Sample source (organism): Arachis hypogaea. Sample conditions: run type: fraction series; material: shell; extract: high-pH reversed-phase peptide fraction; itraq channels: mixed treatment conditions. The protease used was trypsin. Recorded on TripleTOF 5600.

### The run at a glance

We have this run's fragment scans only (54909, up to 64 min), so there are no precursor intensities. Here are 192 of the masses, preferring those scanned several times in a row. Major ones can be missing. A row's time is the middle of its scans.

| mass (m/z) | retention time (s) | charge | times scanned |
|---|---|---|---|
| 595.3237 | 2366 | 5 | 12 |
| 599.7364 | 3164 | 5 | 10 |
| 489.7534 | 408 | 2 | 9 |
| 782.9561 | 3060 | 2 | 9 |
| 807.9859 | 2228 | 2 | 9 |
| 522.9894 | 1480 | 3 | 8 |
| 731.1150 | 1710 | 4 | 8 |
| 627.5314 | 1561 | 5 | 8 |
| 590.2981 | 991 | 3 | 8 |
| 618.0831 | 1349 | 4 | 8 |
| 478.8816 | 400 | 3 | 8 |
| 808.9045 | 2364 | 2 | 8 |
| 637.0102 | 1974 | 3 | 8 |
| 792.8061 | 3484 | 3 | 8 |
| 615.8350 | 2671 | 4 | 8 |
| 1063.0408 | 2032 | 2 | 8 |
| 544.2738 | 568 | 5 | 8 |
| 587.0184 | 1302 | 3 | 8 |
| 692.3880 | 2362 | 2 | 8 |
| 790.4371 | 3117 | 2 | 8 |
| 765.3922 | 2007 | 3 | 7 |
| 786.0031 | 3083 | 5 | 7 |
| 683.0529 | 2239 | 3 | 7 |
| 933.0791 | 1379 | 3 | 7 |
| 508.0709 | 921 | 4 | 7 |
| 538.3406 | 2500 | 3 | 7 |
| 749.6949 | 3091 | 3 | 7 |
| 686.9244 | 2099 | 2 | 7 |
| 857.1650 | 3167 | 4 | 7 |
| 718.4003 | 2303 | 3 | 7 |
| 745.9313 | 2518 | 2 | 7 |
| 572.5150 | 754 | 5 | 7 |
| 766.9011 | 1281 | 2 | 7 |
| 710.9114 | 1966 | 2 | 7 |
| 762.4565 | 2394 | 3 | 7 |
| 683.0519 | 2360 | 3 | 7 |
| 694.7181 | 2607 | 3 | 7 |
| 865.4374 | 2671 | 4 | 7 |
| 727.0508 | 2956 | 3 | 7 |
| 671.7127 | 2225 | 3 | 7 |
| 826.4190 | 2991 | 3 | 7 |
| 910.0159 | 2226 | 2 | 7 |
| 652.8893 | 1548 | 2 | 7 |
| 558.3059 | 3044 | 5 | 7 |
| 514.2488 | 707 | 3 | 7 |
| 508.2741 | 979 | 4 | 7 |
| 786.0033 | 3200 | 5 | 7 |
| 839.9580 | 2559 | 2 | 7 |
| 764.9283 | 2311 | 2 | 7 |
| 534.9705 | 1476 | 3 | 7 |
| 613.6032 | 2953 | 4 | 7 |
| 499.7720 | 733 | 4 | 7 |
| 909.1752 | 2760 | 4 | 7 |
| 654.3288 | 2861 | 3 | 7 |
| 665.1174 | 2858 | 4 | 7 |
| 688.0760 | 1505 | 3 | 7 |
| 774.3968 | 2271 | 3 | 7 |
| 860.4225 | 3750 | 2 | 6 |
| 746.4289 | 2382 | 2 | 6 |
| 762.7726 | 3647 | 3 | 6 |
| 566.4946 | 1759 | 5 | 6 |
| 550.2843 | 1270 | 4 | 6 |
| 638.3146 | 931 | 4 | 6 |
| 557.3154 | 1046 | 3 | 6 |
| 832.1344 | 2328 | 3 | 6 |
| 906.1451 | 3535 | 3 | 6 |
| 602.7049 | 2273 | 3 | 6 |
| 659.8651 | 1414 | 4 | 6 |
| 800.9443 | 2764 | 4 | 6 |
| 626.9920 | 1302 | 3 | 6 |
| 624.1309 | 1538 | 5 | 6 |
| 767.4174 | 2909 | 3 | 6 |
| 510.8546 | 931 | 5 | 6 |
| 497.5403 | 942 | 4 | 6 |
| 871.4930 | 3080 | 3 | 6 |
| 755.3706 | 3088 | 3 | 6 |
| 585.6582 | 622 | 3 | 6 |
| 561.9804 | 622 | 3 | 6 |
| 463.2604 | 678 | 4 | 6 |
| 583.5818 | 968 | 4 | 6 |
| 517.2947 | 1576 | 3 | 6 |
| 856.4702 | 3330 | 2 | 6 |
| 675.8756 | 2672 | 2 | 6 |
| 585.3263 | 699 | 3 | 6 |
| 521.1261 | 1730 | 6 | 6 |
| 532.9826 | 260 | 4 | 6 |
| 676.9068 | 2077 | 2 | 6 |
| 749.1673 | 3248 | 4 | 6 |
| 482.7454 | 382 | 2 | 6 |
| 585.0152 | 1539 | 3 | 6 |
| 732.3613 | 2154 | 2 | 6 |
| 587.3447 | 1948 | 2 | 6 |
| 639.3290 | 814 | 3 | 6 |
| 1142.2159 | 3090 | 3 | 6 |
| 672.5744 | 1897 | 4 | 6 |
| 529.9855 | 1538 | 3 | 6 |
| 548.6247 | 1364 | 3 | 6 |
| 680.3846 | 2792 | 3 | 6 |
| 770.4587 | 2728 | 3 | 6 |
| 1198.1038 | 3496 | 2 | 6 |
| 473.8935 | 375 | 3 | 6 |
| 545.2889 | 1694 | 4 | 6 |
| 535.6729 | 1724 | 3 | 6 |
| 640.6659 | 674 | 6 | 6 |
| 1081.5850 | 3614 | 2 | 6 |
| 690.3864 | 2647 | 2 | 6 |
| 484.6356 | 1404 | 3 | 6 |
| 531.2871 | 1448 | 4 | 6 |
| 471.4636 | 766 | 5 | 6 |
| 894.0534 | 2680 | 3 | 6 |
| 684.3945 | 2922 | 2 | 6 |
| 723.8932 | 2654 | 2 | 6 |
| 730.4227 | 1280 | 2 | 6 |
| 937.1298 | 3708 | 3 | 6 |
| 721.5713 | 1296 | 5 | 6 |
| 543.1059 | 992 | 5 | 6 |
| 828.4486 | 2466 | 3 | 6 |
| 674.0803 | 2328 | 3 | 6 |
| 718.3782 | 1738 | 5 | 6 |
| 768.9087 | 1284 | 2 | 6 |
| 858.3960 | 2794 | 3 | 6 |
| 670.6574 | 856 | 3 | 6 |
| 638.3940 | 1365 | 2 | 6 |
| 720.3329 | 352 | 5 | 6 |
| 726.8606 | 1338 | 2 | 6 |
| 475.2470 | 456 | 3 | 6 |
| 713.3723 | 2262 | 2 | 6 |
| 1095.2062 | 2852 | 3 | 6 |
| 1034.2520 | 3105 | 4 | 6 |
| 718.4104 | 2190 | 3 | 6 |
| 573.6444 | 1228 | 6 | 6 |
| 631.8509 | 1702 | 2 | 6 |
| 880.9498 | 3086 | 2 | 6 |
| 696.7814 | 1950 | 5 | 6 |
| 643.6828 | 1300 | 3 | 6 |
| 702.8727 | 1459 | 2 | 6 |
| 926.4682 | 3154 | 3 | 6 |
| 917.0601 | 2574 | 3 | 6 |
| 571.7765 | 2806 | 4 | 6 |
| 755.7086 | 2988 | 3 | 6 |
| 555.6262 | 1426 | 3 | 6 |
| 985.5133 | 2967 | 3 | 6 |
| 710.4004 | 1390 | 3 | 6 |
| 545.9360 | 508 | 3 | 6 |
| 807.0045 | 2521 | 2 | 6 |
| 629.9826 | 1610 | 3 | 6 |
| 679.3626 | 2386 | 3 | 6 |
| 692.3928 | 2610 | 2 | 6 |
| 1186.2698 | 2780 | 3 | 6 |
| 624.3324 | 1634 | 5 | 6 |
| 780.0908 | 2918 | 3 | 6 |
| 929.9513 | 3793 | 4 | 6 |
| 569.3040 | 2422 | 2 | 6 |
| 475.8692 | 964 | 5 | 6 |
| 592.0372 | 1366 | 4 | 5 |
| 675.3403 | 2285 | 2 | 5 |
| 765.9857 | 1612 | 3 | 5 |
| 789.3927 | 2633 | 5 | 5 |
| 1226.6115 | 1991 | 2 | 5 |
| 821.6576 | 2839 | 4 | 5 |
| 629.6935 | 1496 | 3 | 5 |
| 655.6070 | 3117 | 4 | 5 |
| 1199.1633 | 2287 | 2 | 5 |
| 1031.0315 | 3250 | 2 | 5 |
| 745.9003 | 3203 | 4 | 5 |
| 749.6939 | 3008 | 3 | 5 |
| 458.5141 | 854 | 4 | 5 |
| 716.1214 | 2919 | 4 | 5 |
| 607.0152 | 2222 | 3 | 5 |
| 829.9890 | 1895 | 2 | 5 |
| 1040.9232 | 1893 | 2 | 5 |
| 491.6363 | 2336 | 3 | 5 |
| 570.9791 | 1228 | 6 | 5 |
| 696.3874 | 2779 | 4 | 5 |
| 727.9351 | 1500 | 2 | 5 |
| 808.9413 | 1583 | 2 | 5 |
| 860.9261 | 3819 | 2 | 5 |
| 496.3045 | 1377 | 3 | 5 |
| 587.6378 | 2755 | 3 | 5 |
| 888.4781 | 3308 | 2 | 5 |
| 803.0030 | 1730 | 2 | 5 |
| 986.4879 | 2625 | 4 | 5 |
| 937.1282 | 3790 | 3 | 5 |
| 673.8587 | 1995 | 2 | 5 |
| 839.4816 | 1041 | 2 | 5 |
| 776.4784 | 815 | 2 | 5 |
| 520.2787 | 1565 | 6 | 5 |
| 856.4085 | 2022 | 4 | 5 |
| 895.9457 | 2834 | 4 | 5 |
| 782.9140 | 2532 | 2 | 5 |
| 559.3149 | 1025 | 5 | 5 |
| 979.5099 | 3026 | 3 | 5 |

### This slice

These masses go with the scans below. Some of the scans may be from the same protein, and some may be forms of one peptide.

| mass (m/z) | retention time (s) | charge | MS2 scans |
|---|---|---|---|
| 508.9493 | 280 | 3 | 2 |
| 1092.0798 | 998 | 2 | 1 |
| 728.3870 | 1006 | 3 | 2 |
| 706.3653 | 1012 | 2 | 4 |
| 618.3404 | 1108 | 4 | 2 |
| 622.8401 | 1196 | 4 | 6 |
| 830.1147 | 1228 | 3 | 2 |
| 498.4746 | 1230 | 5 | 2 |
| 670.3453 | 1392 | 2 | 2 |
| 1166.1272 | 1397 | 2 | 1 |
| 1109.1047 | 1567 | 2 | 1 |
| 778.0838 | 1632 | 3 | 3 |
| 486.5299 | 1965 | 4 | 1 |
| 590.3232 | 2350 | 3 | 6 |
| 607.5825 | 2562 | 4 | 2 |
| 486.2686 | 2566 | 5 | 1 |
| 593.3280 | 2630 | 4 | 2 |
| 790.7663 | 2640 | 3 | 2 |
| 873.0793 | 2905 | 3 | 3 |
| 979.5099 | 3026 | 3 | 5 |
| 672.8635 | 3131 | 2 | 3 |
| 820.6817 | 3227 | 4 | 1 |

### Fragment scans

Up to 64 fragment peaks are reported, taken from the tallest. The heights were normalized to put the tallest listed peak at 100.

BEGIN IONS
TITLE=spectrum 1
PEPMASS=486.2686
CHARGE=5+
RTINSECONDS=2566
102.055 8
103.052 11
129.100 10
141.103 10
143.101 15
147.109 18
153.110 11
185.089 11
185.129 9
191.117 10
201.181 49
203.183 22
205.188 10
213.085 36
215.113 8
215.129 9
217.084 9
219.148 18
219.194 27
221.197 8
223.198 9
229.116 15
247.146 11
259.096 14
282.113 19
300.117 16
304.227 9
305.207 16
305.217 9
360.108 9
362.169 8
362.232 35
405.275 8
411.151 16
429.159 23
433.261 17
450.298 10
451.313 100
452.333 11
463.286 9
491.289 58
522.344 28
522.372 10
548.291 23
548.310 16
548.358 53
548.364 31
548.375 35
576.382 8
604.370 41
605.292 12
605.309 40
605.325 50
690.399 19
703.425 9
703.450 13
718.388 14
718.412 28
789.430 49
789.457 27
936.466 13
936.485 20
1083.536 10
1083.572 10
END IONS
ID: [iTRAQ8plex]-GADGIAFFIAAPDSEIPK[iTRAQ8plex] (very likely)
Source protein: Alpha-methyl-mannoside-specific lectin (Q70DJ5)
Marked peaks: imm(E) = 102.055 | int(PDS) = 300.117 | b1 = 362.232 | a2 = 405.275 | int(PDSE) = 429.159 | b2 = 433.261 | y1 = 451.313 | b3 = 548.291 | y2 = 548.375 | b4 = 605.325 | b5 = 718.412 | b6 = 789.430 | b8 = 1083.572

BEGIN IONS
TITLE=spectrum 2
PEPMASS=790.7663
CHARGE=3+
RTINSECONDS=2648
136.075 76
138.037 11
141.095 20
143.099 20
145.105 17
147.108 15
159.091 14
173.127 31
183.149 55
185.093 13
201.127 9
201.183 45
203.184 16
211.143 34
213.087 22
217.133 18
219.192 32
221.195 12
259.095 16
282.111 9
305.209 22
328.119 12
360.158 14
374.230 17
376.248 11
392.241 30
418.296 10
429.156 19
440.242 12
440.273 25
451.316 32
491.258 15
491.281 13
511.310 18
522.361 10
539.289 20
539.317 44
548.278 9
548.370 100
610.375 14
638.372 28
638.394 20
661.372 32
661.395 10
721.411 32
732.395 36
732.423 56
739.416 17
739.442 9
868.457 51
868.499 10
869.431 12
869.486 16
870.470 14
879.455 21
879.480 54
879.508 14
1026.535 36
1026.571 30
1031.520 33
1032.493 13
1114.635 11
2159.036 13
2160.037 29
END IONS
Compared with scan 1, the neutral mass is about 57.03 Da lighter. Shared peaks include scan 1's y1 and y2. Shifted by that mass: scan 1's b5 to 661.372 (b4 here).
ID: [iTRAQ8plex]-ADGIAFFIAAPDSEIPK[iTRAQ8plex] (near certain)
Source protein: Alpha-methyl-mannoside-specific lectin (Q70DJ5)
Marked peaks: whole tag = 305.209 | b1 = 376.248 | y1 = 451.316 | b2 = 491.281 | y2 = 548.370 | b4 = 661.372 | b5 = 732.423 | b6 = 879.480 | b7 = 1026.571

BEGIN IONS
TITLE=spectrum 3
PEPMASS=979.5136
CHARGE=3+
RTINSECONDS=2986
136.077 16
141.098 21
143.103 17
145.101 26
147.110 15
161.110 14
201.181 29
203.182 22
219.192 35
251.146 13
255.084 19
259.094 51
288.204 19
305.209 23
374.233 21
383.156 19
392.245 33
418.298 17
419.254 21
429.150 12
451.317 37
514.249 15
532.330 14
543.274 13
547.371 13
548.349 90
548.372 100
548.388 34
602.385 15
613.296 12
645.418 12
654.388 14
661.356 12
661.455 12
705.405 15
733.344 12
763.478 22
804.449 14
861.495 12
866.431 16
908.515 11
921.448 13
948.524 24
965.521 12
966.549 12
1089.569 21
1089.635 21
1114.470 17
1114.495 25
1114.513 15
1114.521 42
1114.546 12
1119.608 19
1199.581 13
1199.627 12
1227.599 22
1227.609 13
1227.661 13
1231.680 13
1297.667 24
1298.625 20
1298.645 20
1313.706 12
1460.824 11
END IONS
ID: [iTRAQ8plex]-SPIDN[Ammonia-loss]GADGIAFFIAAPDSEIPK[iTRAQ8plex] (long shot)
Source protein: Alpha-methyl-mannoside-specific lectin (Q70DJ5), if the peptide is right
Marked peaks: whole tag = 305.209 | int(IDN[Ammonia-loss]G) = 383.156 | b1 = 392.245 | y1 = 451.317 | y2 = 548.372 | b3 = 602.385 | y3 = 661.455 | b9 = 1114.521 | b10 = 1227.609 | y9 = 1231.680 | b11 = 1298.645

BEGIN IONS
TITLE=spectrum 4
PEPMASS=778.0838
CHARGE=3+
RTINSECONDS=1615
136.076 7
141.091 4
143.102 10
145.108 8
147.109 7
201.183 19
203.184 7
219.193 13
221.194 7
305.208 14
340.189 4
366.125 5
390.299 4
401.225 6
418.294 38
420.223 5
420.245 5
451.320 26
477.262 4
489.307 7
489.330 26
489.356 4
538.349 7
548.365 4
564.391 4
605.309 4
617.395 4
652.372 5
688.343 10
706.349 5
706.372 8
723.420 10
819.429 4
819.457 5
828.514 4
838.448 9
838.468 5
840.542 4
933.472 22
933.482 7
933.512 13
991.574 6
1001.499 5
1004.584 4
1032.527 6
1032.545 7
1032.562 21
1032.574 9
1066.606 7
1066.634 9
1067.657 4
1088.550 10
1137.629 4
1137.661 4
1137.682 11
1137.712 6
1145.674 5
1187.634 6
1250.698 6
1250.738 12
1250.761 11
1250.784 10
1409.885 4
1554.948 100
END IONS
ID: [iTRAQ8plex]-N[Deamidated]GQTLNVLVSYDANSK[iTRAQ8plex] (near certain)
Source protein: Alpha-methyl-mannoside-specific lectin (Q70DJ5)
Marked peaks: imm(Y) = 136.076 | b1 = 420.245 | y1 = 451.320 | b2 = 477.262 | y2 = 538.349 | b3 = 605.309 | b4-18 = 688.343 | b4 = 706.372 | y4 = 723.420 | b5 = 819.457 | y5 = 838.448 | b6 = 933.482 | b7 = 1032.562 | y7 = 1088.550 | y8 = 1187.634

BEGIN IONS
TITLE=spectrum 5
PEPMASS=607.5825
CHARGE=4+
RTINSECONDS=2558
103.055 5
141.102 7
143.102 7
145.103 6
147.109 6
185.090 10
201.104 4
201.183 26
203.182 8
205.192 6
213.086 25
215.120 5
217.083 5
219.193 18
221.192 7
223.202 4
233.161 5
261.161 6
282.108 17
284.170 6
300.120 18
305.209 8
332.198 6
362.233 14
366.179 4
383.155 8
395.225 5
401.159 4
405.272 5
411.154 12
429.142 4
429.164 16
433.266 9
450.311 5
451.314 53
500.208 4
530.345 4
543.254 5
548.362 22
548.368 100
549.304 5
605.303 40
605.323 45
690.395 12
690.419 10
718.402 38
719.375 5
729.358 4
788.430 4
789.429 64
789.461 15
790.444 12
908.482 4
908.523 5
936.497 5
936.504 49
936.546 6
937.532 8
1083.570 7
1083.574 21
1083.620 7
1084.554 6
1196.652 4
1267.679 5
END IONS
The same neutral mass as scan 1, at another charge and at about the same time. The peaks in common include that scan's b1, b2, b4, b5, b6, b8, y1 and y2.
ID: [iTRAQ8plex]-GADGIAFFIAAPDSEIPK[iTRAQ8plex] (near certain)
Source protein: Alpha-methyl-mannoside-specific lectin (Q70DJ5)
Marked peaks: int(PD-28) = 185.090 | int(PD) = 213.086 | int(PDS-18) = 282.108 | int(PDS) = 300.120 | whole tag = 305.209 | int(IAF) = 332.198 | b1 = 362.233 | int(AFF) = 366.179 | a2 = 405.272 | b2 = 433.266 | y1 = 451.314 | y2 = 548.368 | b4 = 605.323 | b5 = 718.402 | b6 = 789.429 | b7 = 936.504 | b8 = 1083.574 | b9 = 1196.652 | b10 = 1267.679

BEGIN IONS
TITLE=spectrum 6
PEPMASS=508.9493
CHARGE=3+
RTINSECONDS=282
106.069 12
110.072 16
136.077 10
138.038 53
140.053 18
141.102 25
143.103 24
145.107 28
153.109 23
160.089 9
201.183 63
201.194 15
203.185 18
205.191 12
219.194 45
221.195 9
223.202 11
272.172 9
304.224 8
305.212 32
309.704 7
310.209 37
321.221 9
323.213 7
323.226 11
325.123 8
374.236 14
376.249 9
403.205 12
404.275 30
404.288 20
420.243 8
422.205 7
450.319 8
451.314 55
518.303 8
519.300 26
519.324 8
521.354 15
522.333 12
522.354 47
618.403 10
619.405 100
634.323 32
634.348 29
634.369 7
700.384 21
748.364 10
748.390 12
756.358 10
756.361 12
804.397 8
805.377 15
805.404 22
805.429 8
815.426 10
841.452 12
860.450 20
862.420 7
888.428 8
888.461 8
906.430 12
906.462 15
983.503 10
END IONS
ID: [iTRAQ8plex]-VDDNGTPAK[iTRAQ8plex] (near certain)
Source protein: Alpha-methyl-mannoside-specific lectin (Q70DJ5)
Marked peaks: whole tag = 305.212 | y3^2 = 310.209 | b1 = 404.275 | y1 = 451.314 | b2 = 519.300 | y2 = 522.354 | y3 = 619.405 | b3 = 634.323 | b4 = 748.390 | b5 = 805.404 | b6-18 = 888.428 | b6 = 906.462

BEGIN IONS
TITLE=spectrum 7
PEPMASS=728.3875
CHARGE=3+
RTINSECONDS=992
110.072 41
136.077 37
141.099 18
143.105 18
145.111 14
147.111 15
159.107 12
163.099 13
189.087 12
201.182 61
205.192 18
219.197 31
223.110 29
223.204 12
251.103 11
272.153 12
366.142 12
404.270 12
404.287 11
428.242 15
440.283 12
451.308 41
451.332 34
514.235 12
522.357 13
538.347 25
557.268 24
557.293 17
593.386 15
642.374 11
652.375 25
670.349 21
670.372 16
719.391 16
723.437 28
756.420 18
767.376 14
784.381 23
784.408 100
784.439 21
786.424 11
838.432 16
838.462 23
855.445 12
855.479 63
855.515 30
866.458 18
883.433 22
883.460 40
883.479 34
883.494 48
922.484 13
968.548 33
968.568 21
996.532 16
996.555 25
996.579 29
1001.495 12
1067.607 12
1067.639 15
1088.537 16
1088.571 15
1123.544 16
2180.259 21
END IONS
Relative to scan 4, this peptide measures about 149.09 Da lighter. Shared peaks include scan 4's y2, y4, y5 and y7. Shifted by that mass: scan 4's b5 to 670.372 (b6 here), b6 to 784.408 (b7 here), b7 to 883.479 (b8 here).
ID: RNGQTLNVLVSYDANSK[iTRAQ8plex] (near certain)
Source protein: Alpha-methyl-mannoside-specific lectin (Q70DJ5)
Marked peaks: b2^2 = 136.077 | y2 = 538.347 | a6 = 642.374 | b6 = 670.372 | y4 = 723.437 | b7-17 = 767.376 | b7 = 784.408 | y5 = 838.462 | y13-18^2 = 855.479 | b8-17 = 866.458 | b8 = 883.479 | a9 = 968.568 | b9 = 996.555 | y7 = 1088.537

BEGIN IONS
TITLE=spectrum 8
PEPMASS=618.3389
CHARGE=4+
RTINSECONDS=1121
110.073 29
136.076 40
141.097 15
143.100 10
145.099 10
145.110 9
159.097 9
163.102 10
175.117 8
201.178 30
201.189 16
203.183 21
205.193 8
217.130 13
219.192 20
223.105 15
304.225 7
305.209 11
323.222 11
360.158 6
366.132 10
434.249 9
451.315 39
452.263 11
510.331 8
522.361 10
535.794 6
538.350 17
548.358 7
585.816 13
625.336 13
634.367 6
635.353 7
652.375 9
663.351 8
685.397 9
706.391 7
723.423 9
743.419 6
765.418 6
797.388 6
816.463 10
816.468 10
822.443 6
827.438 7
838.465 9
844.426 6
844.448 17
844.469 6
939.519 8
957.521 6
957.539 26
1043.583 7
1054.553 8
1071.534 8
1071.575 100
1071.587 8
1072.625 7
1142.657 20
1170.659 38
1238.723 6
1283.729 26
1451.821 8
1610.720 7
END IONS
ID: [iTRAQ8plex]-RN[Ammonia-loss]GQTLNVLVSYDANSK[iTRAQ8plex] (toss-up); else [iTRAQ8plex]-RNGQ[Ammonia-loss]TLNVLVSYDANSK[iTRAQ8plex] (long shot)
Same sequence; the site is what is uncertain.
Source protein: Alpha-methyl-mannoside-specific lectin (Q70DJ5), if the peptide is right
Marked peaks, assuming the first: imm(Y) = 136.076 | int(SYD) = 366.132 | y1 = 451.315 | y2 = 538.350 | y4-17 = 706.391 | y4 = 723.423 | b4 = 743.419 | a5 = 816.463 | b5-17 = 827.438 | y5 = 838.465 | b5 = 844.448 | b6-18 = 939.519 | b6 = 957.539 | a7 = 1043.583 | b7-17 = 1054.553 | y7-17 = 1071.534 | b7 = 1071.587 | a8 = 1142.657 | b8 = 1170.659 | b9 = 1283.729 | b11-18 = 1451.821

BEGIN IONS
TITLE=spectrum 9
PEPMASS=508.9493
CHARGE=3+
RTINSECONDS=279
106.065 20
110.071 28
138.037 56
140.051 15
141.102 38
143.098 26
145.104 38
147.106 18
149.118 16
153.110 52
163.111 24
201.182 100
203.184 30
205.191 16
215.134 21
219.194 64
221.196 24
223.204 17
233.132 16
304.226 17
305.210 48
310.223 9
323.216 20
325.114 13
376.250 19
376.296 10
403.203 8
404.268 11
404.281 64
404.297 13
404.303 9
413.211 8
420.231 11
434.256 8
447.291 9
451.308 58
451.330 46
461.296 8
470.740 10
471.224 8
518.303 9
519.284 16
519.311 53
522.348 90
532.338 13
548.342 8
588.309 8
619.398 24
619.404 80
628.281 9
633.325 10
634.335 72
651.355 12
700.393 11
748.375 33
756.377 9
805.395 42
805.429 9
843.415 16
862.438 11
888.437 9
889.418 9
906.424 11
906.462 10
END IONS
The same precursor as scan 6 and at about the same time. Recurring here: scan 6's b1, b2, b3, b4, b5, b6, y2 and y3.
ID: [iTRAQ8plex]-VDDNGTPAK[iTRAQ8plex] (near certain)
Source protein: Alpha-methyl-mannoside-specific lectin (Q70DJ5)
Marked peaks: whole tag = 305.210 | b1 = 404.281 | b2 = 519.311 | y2 = 522.348 | y3 = 619.404 | b3 = 634.335 | b4 = 748.375 | b5 = 805.395 | b6-18 = 888.437 | b6-17 = 889.418 | b6 = 906.462

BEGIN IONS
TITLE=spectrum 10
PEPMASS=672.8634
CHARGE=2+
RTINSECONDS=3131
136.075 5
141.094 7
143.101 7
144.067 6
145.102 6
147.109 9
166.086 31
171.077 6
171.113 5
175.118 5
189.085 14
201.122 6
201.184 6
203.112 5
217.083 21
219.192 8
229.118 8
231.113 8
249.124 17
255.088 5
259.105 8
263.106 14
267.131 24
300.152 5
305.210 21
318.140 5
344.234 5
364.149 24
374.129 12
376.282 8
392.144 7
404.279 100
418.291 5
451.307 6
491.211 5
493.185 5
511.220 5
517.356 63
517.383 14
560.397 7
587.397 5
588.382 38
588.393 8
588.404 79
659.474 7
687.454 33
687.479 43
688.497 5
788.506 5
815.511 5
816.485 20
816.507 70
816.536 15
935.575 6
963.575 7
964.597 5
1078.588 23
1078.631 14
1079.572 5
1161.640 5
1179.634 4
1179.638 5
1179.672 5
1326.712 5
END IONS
ID: [iTRAQ8plex]-VIAVEFDTF (toss-up); else [iTRAQ8plex]-VLAVEFDTF (toss-up)
I/L variants: identical fragment masses.
Source protein: Alpha-methyl-mannoside-specific lectin (Q70DJ5)
Marked peaks, assuming the first: y1 = 166.086 | int(AV) = 171.113 | int(VE-28) = 201.122 | int(VE) = 229.118 | y2-18 = 249.124 | y2 = 267.131 | int(AVE) = 300.152 | whole tag = 305.210 | y3-18 = 364.149 | int(EFD-18) = 374.129 | a1 = 376.282 | int(EFD) = 392.144 | b1 = 404.279 | int(VEFD) = 491.211 | y4-18 = 511.220 | b2 = 517.356 | a3 = 560.397 | b3 = 588.404 | a4 = 659.474 | b4 = 687.479 | b5 = 816.507 | a6 = 935.575 | b6 = 963.575 | b7 = 1078.588 | b8-18 = 1161.640 | b8 = 1179.672

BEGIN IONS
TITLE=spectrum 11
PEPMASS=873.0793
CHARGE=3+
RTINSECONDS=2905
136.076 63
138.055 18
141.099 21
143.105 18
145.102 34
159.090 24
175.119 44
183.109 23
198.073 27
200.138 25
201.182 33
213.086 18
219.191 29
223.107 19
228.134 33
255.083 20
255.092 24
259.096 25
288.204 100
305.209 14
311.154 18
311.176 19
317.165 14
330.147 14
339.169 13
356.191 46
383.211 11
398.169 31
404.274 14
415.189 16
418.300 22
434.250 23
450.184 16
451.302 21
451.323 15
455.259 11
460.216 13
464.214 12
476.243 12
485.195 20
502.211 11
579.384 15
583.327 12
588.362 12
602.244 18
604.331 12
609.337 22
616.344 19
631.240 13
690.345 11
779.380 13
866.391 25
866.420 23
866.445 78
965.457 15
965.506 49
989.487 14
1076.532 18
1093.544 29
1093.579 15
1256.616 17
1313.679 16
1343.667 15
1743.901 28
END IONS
ID: NLQVTASYPDGQSYQVSYNVDLR (near certain)
Source protein: Alpha-methyl-mannoside-specific lectin (Q70DJ5)
Marked peaks: imm(Y) = 136.076 | y1 = 175.119 | a2 = 200.138 | b2 = 228.134 | y2 = 288.204 | b3-17 = 339.169 | b3 = 356.191 | int(PDGQ) = 398.169 | b4 = 455.259 | int(VSYN) = 464.214 | b6-18 = 609.337 | y5 = 616.344 | y7 = 866.445 | y8 = 965.506 | y9-17 = 1076.532 | y9 = 1093.579 | y10 = 1256.616 | y11 = 1343.667

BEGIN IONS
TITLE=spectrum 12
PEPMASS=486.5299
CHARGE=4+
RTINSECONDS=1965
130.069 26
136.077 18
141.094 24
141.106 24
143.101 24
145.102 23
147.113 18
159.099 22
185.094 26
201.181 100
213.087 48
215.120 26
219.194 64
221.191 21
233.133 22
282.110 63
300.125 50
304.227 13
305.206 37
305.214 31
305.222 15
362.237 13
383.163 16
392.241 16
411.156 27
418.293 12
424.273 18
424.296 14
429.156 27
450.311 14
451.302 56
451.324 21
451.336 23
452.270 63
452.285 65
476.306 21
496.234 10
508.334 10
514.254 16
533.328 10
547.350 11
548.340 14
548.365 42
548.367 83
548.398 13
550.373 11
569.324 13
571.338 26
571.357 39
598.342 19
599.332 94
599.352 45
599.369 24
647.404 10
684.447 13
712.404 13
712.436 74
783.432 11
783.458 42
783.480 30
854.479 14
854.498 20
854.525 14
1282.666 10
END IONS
Against scan 2, this peptide measures about 427.19 Da lighter. Shared peaks include scan 2's y1 and y2. Moved by the same mass: scan 2's b6 to 452.285 (b1 here).
ID: [iTRAQ8plex]-FFIAAPDSEIPK[iTRAQ8plex] (near certain)
Source protein: Alpha-methyl-mannoside-specific lectin (Q70DJ5)
Marked peaks: whole tag = 305.214 | y1 = 451.324 | b1 = 452.285 | y2 = 548.367 | a2 = 571.357 | b2 = 599.352 | a3 = 684.447 | b3 = 712.436 | b4 = 783.480 | b5 = 854.498 | b9 = 1282.666

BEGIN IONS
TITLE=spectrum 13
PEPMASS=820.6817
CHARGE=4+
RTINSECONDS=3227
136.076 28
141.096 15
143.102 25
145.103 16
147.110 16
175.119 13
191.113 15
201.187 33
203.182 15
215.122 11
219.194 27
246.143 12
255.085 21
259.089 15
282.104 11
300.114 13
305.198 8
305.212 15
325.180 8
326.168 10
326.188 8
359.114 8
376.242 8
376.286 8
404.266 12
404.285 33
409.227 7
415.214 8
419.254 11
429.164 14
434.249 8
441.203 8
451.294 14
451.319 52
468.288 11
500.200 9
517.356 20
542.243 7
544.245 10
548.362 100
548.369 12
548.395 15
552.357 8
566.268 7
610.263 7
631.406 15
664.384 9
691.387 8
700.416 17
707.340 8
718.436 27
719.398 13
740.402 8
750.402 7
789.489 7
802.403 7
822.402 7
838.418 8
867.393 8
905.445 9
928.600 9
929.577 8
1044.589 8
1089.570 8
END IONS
ID: [iTRAQ8plex]-VINSPIDNGADGIAFFIAAPDSEIPK[iTRAQ8plex] (toss-up)
Source protein: Alpha-methyl-mannoside-specific lectin (Q70DJ5), if the peptide is right
Marked peaks: whole tag = 305.212 | int(PID) = 326.168 | a1 = 376.286 | b1 = 404.285 | y1 = 451.319 | b2 = 517.356 | int(PDSEI) = 542.243 | y2 = 548.369 | b3 = 631.406 | y10-17^2 = 664.384 | b4-18 = 700.416 | b4 = 718.436

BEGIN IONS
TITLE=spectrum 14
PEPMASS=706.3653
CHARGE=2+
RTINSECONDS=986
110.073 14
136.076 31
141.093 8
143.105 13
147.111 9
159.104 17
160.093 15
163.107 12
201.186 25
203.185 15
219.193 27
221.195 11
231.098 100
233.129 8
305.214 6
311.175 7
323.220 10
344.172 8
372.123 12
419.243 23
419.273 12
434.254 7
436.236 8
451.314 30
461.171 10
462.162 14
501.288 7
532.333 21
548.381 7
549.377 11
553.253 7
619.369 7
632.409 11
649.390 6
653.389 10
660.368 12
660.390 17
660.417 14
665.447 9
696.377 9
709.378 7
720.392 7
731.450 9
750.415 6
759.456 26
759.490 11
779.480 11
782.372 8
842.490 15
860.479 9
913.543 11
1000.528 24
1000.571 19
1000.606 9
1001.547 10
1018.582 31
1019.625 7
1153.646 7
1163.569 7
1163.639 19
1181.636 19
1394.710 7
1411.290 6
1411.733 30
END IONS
ID: [iTRAQ8plex]-NLQVTASYPD (near certain)
Source protein: Alpha-methyl-mannoside-specific lectin (Q70DJ5)
Marked peaks: imm(Y) = 136.076 | y2 = 231.098 | b2 = 532.333 | b3 = 660.390 | b4 = 759.456 | b5-18 = 842.490 | b6-18 = 913.543 | b7-18 = 1000.571 | b7-17 = 1001.547 | b7 = 1018.582 | a8 = 1153.646 | b8-18 = 1163.639 | b8 = 1181.636

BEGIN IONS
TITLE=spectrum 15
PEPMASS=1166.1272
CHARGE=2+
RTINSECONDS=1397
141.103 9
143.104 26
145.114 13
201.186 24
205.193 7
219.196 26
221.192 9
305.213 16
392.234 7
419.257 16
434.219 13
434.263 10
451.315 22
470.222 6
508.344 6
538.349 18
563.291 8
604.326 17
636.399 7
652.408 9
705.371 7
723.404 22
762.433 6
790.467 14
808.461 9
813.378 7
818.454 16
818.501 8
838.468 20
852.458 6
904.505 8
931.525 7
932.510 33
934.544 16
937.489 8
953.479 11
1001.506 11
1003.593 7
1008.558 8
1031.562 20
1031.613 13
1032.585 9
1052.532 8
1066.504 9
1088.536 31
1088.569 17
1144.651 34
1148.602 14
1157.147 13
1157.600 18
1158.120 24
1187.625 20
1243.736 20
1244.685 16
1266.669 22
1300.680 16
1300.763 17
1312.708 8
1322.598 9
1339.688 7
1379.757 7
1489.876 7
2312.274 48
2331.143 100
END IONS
Compared with scan 4, the neutral mass is about 0.99 Da lighter. Shared peaks include scan 4's y1, y2, y7 and y8. Moved by the same mass: that scan's b1 to 419.257, b3 to 604.326, b4 to 705.371, b5 to 818.454, b6 to 932.510.
ID: [iTRAQ8plex]-NGQTLNVLVSYDANSK[iTRAQ8plex] (near certain)
Source protein: Alpha-methyl-mannoside-specific lectin (Q70DJ5)
Marked peaks: whole tag = 305.213 | b1 = 419.257 | y1 = 451.315 | y2 = 538.349 | b3 = 604.326 | b4 = 705.371 | a5 = 790.467 | b5 = 818.454 | y5 = 838.468 | a6 = 904.505 | b6 = 932.510 | y6 = 1001.506 | b7 = 1031.562 | y7 = 1088.569 | b8 = 1144.651 | parent-18^2 = 1157.147 | parent-17^2 = 1157.600 | y8 = 1187.625 | b9 = 1243.736 | y9 = 1300.680

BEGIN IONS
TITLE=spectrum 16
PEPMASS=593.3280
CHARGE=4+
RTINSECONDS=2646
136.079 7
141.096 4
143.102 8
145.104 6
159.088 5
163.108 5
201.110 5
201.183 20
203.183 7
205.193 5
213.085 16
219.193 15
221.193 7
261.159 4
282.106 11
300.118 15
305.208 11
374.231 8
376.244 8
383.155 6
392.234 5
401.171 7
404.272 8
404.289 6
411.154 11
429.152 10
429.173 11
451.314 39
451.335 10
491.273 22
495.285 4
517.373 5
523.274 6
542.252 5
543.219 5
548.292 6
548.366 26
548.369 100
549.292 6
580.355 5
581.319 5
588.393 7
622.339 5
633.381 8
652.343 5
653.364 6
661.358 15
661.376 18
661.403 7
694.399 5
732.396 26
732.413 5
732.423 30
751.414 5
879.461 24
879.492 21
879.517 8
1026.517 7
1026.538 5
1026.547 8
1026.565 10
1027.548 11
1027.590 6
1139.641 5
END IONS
Same neutral mass as scan 2, in a different charge state and at about the same time. Recurring here: scan 2's b1, b2, b4, b5, b6, b7, y1 and y2.
ID: [iTRAQ8plex]-ADGIAFFIAAPDSEIPK[iTRAQ8plex] (near certain)
Source protein: Alpha-methyl-mannoside-specific lectin (Q70DJ5)
Marked peaks: int(PDS-18) = 282.106 | int(PDS) = 300.118 | b1 = 376.244 | y1 = 451.314 | b2 = 491.273 | b3 = 548.292 | y2 = 548.369 | a4 = 633.381 | b4 = 661.376 | b5 = 732.423 | b6 = 879.492 | b7 = 1026.565 | b8 = 1139.641

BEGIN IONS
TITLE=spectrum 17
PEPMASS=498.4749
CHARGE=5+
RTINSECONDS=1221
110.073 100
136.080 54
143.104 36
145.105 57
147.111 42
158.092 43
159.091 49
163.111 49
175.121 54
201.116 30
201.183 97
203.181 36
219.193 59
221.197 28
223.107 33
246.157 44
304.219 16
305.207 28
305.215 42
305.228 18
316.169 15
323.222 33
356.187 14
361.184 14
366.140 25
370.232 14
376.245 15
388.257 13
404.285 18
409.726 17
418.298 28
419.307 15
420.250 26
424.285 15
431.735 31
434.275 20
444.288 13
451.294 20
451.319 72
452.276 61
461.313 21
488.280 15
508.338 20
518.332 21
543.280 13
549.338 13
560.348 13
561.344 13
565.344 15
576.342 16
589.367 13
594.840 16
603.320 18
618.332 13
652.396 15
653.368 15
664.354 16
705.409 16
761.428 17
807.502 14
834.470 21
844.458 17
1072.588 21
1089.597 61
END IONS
Relative to scan 4, this peptide measures about 156.11 Da heavier. Shared peaks include scan 4's y1. Shifted by that mass: that scan's b1 to 576.342 (b2 here), b3 to 761.428 (b4 here), b6 to 1089.597 (b7 here).
ID: [iTRAQ8plex]-RN[Deamidated]GQTLNVLVSYDANSK[iTRAQ8plex] (very likely)
Source protein: Alpha-methyl-mannoside-specific lectin (Q70DJ5)
Marked peaks: whole tag = 305.215 | b5^2 = 431.735 | y1 = 451.319 | b1 = 461.313 | b6^2 = 488.280 | b2 = 576.342 | b8^2 = 594.840 | y3 = 652.396 | y4-18 = 705.409 | b4 = 761.428 | b5-18 = 844.458 | b7-17 = 1072.588 | b7 = 1089.597

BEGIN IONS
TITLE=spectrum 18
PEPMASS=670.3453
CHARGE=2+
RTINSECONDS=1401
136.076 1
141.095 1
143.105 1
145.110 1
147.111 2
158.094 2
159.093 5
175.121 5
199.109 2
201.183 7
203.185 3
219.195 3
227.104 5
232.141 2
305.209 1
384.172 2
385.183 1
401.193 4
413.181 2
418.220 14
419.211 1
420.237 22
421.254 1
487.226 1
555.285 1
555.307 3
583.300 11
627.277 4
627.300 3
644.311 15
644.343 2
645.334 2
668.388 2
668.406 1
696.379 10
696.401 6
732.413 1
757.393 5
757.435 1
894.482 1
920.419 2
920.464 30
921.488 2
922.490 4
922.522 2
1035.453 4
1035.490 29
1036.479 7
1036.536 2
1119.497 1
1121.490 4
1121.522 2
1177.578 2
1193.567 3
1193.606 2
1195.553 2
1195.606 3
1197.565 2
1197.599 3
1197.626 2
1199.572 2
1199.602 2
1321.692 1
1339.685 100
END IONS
ID: [iTRAQ8plex]-DYLPEWGR (near certain)
Source protein: Alpha-methyl-mannoside-specific lectin (Q70DJ5)
Marked peaks: imm(Y) = 136.076 | y1-17 = 158.094 | imm(W) = 159.093 | y1 = 175.121 | y2 = 232.141 | whole tag = 305.209 | y3-17 = 401.193 | int(PEW) = 413.181 | y3 = 418.220 | b1 = 420.237 | a2 = 555.307 | b2 = 583.300 | y5-17 = 627.277 | y5 = 644.311 | a3 = 668.388 | b3 = 696.379 | y6 = 757.393 | a5 = 894.482 | y7 = 920.464 | b5 = 922.490 | parent = 1339.685

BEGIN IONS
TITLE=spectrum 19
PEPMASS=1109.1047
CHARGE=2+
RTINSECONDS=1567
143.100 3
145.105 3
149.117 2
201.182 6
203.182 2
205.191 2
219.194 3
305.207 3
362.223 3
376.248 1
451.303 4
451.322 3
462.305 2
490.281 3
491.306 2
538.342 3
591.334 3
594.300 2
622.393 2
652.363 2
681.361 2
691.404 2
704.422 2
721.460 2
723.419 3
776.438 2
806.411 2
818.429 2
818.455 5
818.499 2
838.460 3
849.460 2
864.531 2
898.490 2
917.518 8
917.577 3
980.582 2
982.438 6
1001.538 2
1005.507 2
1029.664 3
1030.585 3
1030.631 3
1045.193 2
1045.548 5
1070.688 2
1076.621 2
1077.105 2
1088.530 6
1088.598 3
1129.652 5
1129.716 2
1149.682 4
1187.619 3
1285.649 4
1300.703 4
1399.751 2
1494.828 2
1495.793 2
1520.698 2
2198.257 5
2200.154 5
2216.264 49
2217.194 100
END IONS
Relative to scan 7, the neutral mass is about 34.05 Da heavier. The peaks in common include scan 7's y2 and y5. Shifted by that mass: scan 7's b6 to 704.422 (b4 here), b7 to 818.455 (b5 here), b8 to 917.518 (b6 here), b9 to 1030.631 (b7 here).
ID: [iTRAQ8plex]-GQTLNVLVSYDANSK[iTRAQ8plex] (near certain)
Source protein: Alpha-methyl-mannoside-specific lectin (Q70DJ5)
Marked peaks: y1 = 451.322 | a2 = 462.305 | y2 = 538.342 | b3 = 591.334 | b4 = 704.422 | y4 = 723.419 | b5 = 818.455 | y5 = 838.460 | b6 = 917.518 | y6 = 1001.538 | b7 = 1030.631 | y8 = 1187.619 | y9 = 1300.703 | y10 = 1399.751 | b11 = 1494.828 | y11-18 = 1495.793

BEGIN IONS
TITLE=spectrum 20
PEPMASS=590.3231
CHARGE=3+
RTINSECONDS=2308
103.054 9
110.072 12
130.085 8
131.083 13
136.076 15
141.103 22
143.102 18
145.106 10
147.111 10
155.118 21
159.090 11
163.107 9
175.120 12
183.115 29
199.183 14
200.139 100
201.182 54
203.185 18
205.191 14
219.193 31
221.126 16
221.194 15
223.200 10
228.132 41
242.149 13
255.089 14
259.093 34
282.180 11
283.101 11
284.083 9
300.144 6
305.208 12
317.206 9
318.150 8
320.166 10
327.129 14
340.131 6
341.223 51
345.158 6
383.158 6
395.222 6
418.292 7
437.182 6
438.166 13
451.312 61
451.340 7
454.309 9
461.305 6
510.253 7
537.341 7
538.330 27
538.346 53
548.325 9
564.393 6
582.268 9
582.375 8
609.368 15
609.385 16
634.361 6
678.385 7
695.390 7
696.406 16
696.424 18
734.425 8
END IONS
ID: NLILQGDATFSASK[iTRAQ8plex] (near certain)
Source protein: Alpha-methyl-mannoside-specific lectin (Q70DJ5)
Marked peaks: a2 = 200.139 | b2 = 228.132 | b3 = 341.223 | y1 = 451.312 | b4 = 454.309 | y2 = 538.346 | y3 = 609.385 | y4 = 696.424

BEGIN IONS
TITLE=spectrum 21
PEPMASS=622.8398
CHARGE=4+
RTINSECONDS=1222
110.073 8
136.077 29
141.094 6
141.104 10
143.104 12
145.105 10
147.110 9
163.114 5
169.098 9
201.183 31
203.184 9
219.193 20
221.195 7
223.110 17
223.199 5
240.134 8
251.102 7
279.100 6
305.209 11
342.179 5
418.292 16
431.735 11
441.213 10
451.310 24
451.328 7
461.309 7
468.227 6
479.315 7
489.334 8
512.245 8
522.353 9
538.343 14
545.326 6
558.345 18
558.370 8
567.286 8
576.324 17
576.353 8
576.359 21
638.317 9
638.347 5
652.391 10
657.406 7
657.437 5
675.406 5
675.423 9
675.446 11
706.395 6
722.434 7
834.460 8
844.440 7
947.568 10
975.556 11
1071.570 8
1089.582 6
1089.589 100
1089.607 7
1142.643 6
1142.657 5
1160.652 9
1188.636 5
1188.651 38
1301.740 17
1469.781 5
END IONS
Same neutral mass as scan 17, at another charge and at about the same time. Shared peaks include scan 17's b1, b5^2, b7, y1 and y3.
ID: [iTRAQ8plex]-RN[Deamidated]GQTLNVLVSYDANSK[iTRAQ8plex] (very likely); else [iTRAQ8plex]-RNGQ[Deamidated]TLNVLVSYDANSK[iTRAQ8plex] (long shot)
Same sequence; the site is what is uncertain.
Source protein: Alpha-methyl-mannoside-specific lectin (Q70DJ5)
Marked peaks, assuming the first: imm(Y) = 136.077 | whole tag = 305.209 | b5^2 = 431.735 | y1 = 451.310 | b1 = 461.309 | y2 = 538.343 | y3 = 652.391 | y4-17 = 706.395 | b5-18 = 844.440 | b6 = 975.556 | b7-18 = 1071.570 | b7 = 1089.589 | b8 = 1188.651 | b9 = 1301.740

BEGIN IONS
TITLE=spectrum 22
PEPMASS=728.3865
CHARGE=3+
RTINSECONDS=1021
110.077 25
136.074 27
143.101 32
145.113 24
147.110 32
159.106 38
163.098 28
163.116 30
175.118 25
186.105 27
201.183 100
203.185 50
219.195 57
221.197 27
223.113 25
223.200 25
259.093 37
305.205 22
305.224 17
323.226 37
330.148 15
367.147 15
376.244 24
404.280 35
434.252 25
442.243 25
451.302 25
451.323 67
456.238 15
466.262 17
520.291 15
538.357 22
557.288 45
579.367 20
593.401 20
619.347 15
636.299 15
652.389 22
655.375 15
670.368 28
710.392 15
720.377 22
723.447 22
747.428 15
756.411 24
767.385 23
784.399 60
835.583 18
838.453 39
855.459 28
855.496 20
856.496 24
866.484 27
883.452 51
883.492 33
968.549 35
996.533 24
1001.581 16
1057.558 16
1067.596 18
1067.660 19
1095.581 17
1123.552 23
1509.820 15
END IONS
Same precursor as scan 7 and at about the same time. Shared peaks include scan 7's b6, b7, b8, y2, y4 and y5.
ID: RNGQTLNVLVSYDANSK[iTRAQ8plex] (near certain)
Source protein: Alpha-methyl-mannoside-specific lectin (Q70DJ5)
Marked peaks: imm(Y) = 136.074 | b8^2 = 442.243 | y1 = 451.323 | b4 = 456.238 | y2 = 538.357 | b5 = 557.288 | y14^3 = 619.347 | y3 = 652.389 | b6 = 670.368 | y4 = 723.447 | b7-17 = 767.385 | b7 = 784.399 | y5 = 838.453 | y13-18^2 = 855.459 | b8 = 883.492

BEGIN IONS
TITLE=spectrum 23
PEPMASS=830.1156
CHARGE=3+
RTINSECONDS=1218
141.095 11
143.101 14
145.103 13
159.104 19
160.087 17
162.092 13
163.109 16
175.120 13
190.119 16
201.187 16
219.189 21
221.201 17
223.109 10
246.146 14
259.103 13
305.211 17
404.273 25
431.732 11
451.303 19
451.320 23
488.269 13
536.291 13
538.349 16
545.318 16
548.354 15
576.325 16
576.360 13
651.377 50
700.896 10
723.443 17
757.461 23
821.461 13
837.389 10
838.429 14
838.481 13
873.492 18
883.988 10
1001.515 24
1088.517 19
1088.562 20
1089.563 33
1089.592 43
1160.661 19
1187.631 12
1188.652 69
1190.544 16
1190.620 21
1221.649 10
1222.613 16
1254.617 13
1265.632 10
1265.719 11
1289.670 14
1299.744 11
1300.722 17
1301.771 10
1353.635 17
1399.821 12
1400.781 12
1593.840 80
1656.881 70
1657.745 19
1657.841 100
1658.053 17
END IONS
The same neutral mass as scan 21, at another charge and at about the same time. The peaks in common include scan 21's b5^2, b7, b8, y1 and y2.
ID: [iTRAQ8plex]-RN[Deamidated]GQTLNVLVSYDANSK[iTRAQ8plex] (likely)
Source protein: Alpha-methyl-mannoside-specific lectin (Q70DJ5), if the peptide is right
Marked peaks: whole tag = 305.211 | b5^2 = 431.732 | y1 = 451.320 | b7-18^2 = 536.291 | y2 = 538.349 | a2 = 548.354 | b9^2 = 651.377 | y4 = 723.443 | y6 = 1001.515 | y7 = 1088.562 | b7 = 1089.592 | y8 = 1187.631 | b8 = 1188.652 | y9 = 1300.722 | b9 = 1301.771

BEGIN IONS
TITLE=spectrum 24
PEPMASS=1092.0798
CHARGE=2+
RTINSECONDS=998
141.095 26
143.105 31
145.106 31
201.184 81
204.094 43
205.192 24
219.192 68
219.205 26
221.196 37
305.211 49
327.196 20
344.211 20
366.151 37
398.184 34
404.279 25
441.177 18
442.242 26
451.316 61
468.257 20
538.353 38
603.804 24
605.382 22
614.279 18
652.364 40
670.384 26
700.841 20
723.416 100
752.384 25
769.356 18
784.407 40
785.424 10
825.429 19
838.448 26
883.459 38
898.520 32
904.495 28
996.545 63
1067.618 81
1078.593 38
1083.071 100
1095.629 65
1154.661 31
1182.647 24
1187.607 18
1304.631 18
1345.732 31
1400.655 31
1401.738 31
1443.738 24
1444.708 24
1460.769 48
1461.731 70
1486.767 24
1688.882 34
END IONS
Same neutral mass as scan 7, at another charge and at about the same time. Recurring here: scan 7's b7, b8, b9, y2 and y5.
ID: RNGQTLNVLVSYDANSK[iTRAQ8plex] (near certain)
Source protein: Alpha-methyl-mannoside-specific lectin (Q70DJ5)
Marked peaks: whole tag = 305.211 | b8^2 = 442.242 | y1 = 451.316 | y2 = 538.353 | b6-18 = 652.364 | y4 = 723.416 | b7 = 784.407 | y5 = 838.448 | b8 = 883.459 | b9 = 996.545 | b10-17 = 1078.593 | parent-18^2 = 1083.071 | b10 = 1095.629 | a11 = 1154.661 | b11 = 1182.647 | y8 = 1187.607 | b12 = 1345.732 | b13-17 = 1443.738 | b13 = 1460.769

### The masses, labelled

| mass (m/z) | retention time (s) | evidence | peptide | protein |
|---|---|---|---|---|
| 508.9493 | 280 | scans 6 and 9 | [iTRAQ8plex]-VDDNGTPAK[iTRAQ8plex] | Alpha-methyl-mannoside-specific lectin (Q70DJ5) |
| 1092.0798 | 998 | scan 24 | RNGQTLNVLVSYDANSK[iTRAQ8plex] | Alpha-methyl-mannoside-specific lectin (Q70DJ5) |
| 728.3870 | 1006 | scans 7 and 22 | RNGQTLNVLVSYDANSK[iTRAQ8plex] | Alpha-methyl-mannoside-specific lectin (Q70DJ5) |
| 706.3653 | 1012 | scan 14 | [iTRAQ8plex]-NLQVTASYPD | Alpha-methyl-mannoside-specific lectin (Q70DJ5) |
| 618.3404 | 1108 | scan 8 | [iTRAQ8plex]-RN[Ammonia-loss]GQTLNVLVSYDANSK[iTRAQ8plex] (only a guess) | Alpha-methyl-mannoside-specific lectin (Q70DJ5), if the peptide is right |
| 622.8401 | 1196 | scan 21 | [iTRAQ8plex]-RN[Deamidated]GQTLNVLVSYDANSK[iTRAQ8plex] (site uncertain) | Alpha-methyl-mannoside-specific lectin (Q70DJ5) |
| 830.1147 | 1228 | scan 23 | [iTRAQ8plex]-RN[Deamidated]GQTLNVLVSYDANSK[iTRAQ8plex] (uncertain) | Alpha-methyl-mannoside-specific lectin (Q70DJ5), if the peptide is right |
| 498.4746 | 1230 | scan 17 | [iTRAQ8plex]-RN[Deamidated]GQTLNVLVSYDANSK[iTRAQ8plex] | Alpha-methyl-mannoside-specific lectin (Q70DJ5) |
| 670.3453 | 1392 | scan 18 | [iTRAQ8plex]-DYLPEWGR | Alpha-methyl-mannoside-specific lectin (Q70DJ5) |
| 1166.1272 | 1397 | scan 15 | [iTRAQ8plex]-NGQTLNVLVSYDANSK[iTRAQ8plex] | Alpha-methyl-mannoside-specific lectin (Q70DJ5) |
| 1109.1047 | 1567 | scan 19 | [iTRAQ8plex]-GQTLNVLVSYDANSK[iTRAQ8plex] | Alpha-methyl-mannoside-specific lectin (Q70DJ5) |
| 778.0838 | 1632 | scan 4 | [iTRAQ8plex]-N[Deamidated]GQTLNVLVSYDANSK[iTRAQ8plex] | Alpha-methyl-mannoside-specific lectin (Q70DJ5) |
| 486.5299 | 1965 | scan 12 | [iTRAQ8plex]-FFIAAPDSEIPK[iTRAQ8plex] | Alpha-methyl-mannoside-specific lectin (Q70DJ5) |
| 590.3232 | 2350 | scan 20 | NLILQGDATFSASK[iTRAQ8plex] | Alpha-methyl-mannoside-specific lectin (Q70DJ5) |
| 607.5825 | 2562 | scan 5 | [iTRAQ8plex]-GADGIAFFIAAPDSEIPK[iTRAQ8plex] | Alpha-methyl-mannoside-specific lectin (Q70DJ5) |
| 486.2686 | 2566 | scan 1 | [iTRAQ8plex]-GADGIAFFIAAPDSEIPK[iTRAQ8plex] | Alpha-methyl-mannoside-specific lectin (Q70DJ5) |
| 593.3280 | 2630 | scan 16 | [iTRAQ8plex]-ADGIAFFIAAPDSEIPK[iTRAQ8plex] | Alpha-methyl-mannoside-specific lectin (Q70DJ5) |
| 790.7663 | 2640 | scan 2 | [iTRAQ8plex]-ADGIAFFIAAPDSEIPK[iTRAQ8plex] | Alpha-methyl-mannoside-specific lectin (Q70DJ5) |
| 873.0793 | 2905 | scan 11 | NLQVTASYPDGQSYQVSYNVDLR | Alpha-methyl-mannoside-specific lectin (Q70DJ5) |
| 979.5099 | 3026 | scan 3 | [iTRAQ8plex]-SPIDN[Ammonia-loss]GADGIAFFIAAPDSEIPK[iTRAQ8plex] (only a guess) | Alpha-methyl-mannoside-specific lectin (Q70DJ5), if the peptide is right |
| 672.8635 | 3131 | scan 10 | [iTRAQ8plex]-VIAVEFDTF (I or L uncertain) | Alpha-methyl-mannoside-specific lectin (Q70DJ5) |
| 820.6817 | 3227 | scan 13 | [iTRAQ8plex]-VINSPIDNGADGIAFFIAAPDSEIPK[iTRAQ8plex] (uncertain) | Alpha-methyl-mannoside-specific lectin (Q70DJ5), if the peptide is right |

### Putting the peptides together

- Scans 1, 2, 4, 5, 6, 7, 9, 10, 11, 12, 14, 15, 16, 17, 18, 19, 20, 21, 22 and 24: 12 peptides of Alpha-methyl-mannoside-specific lectin (Q70DJ5). These scans cover residues 44-57, 64-72, 112-129, 152-160 and 193-240 of its 280 residues. Scans 3, 8, 13 and 23 may belong here too.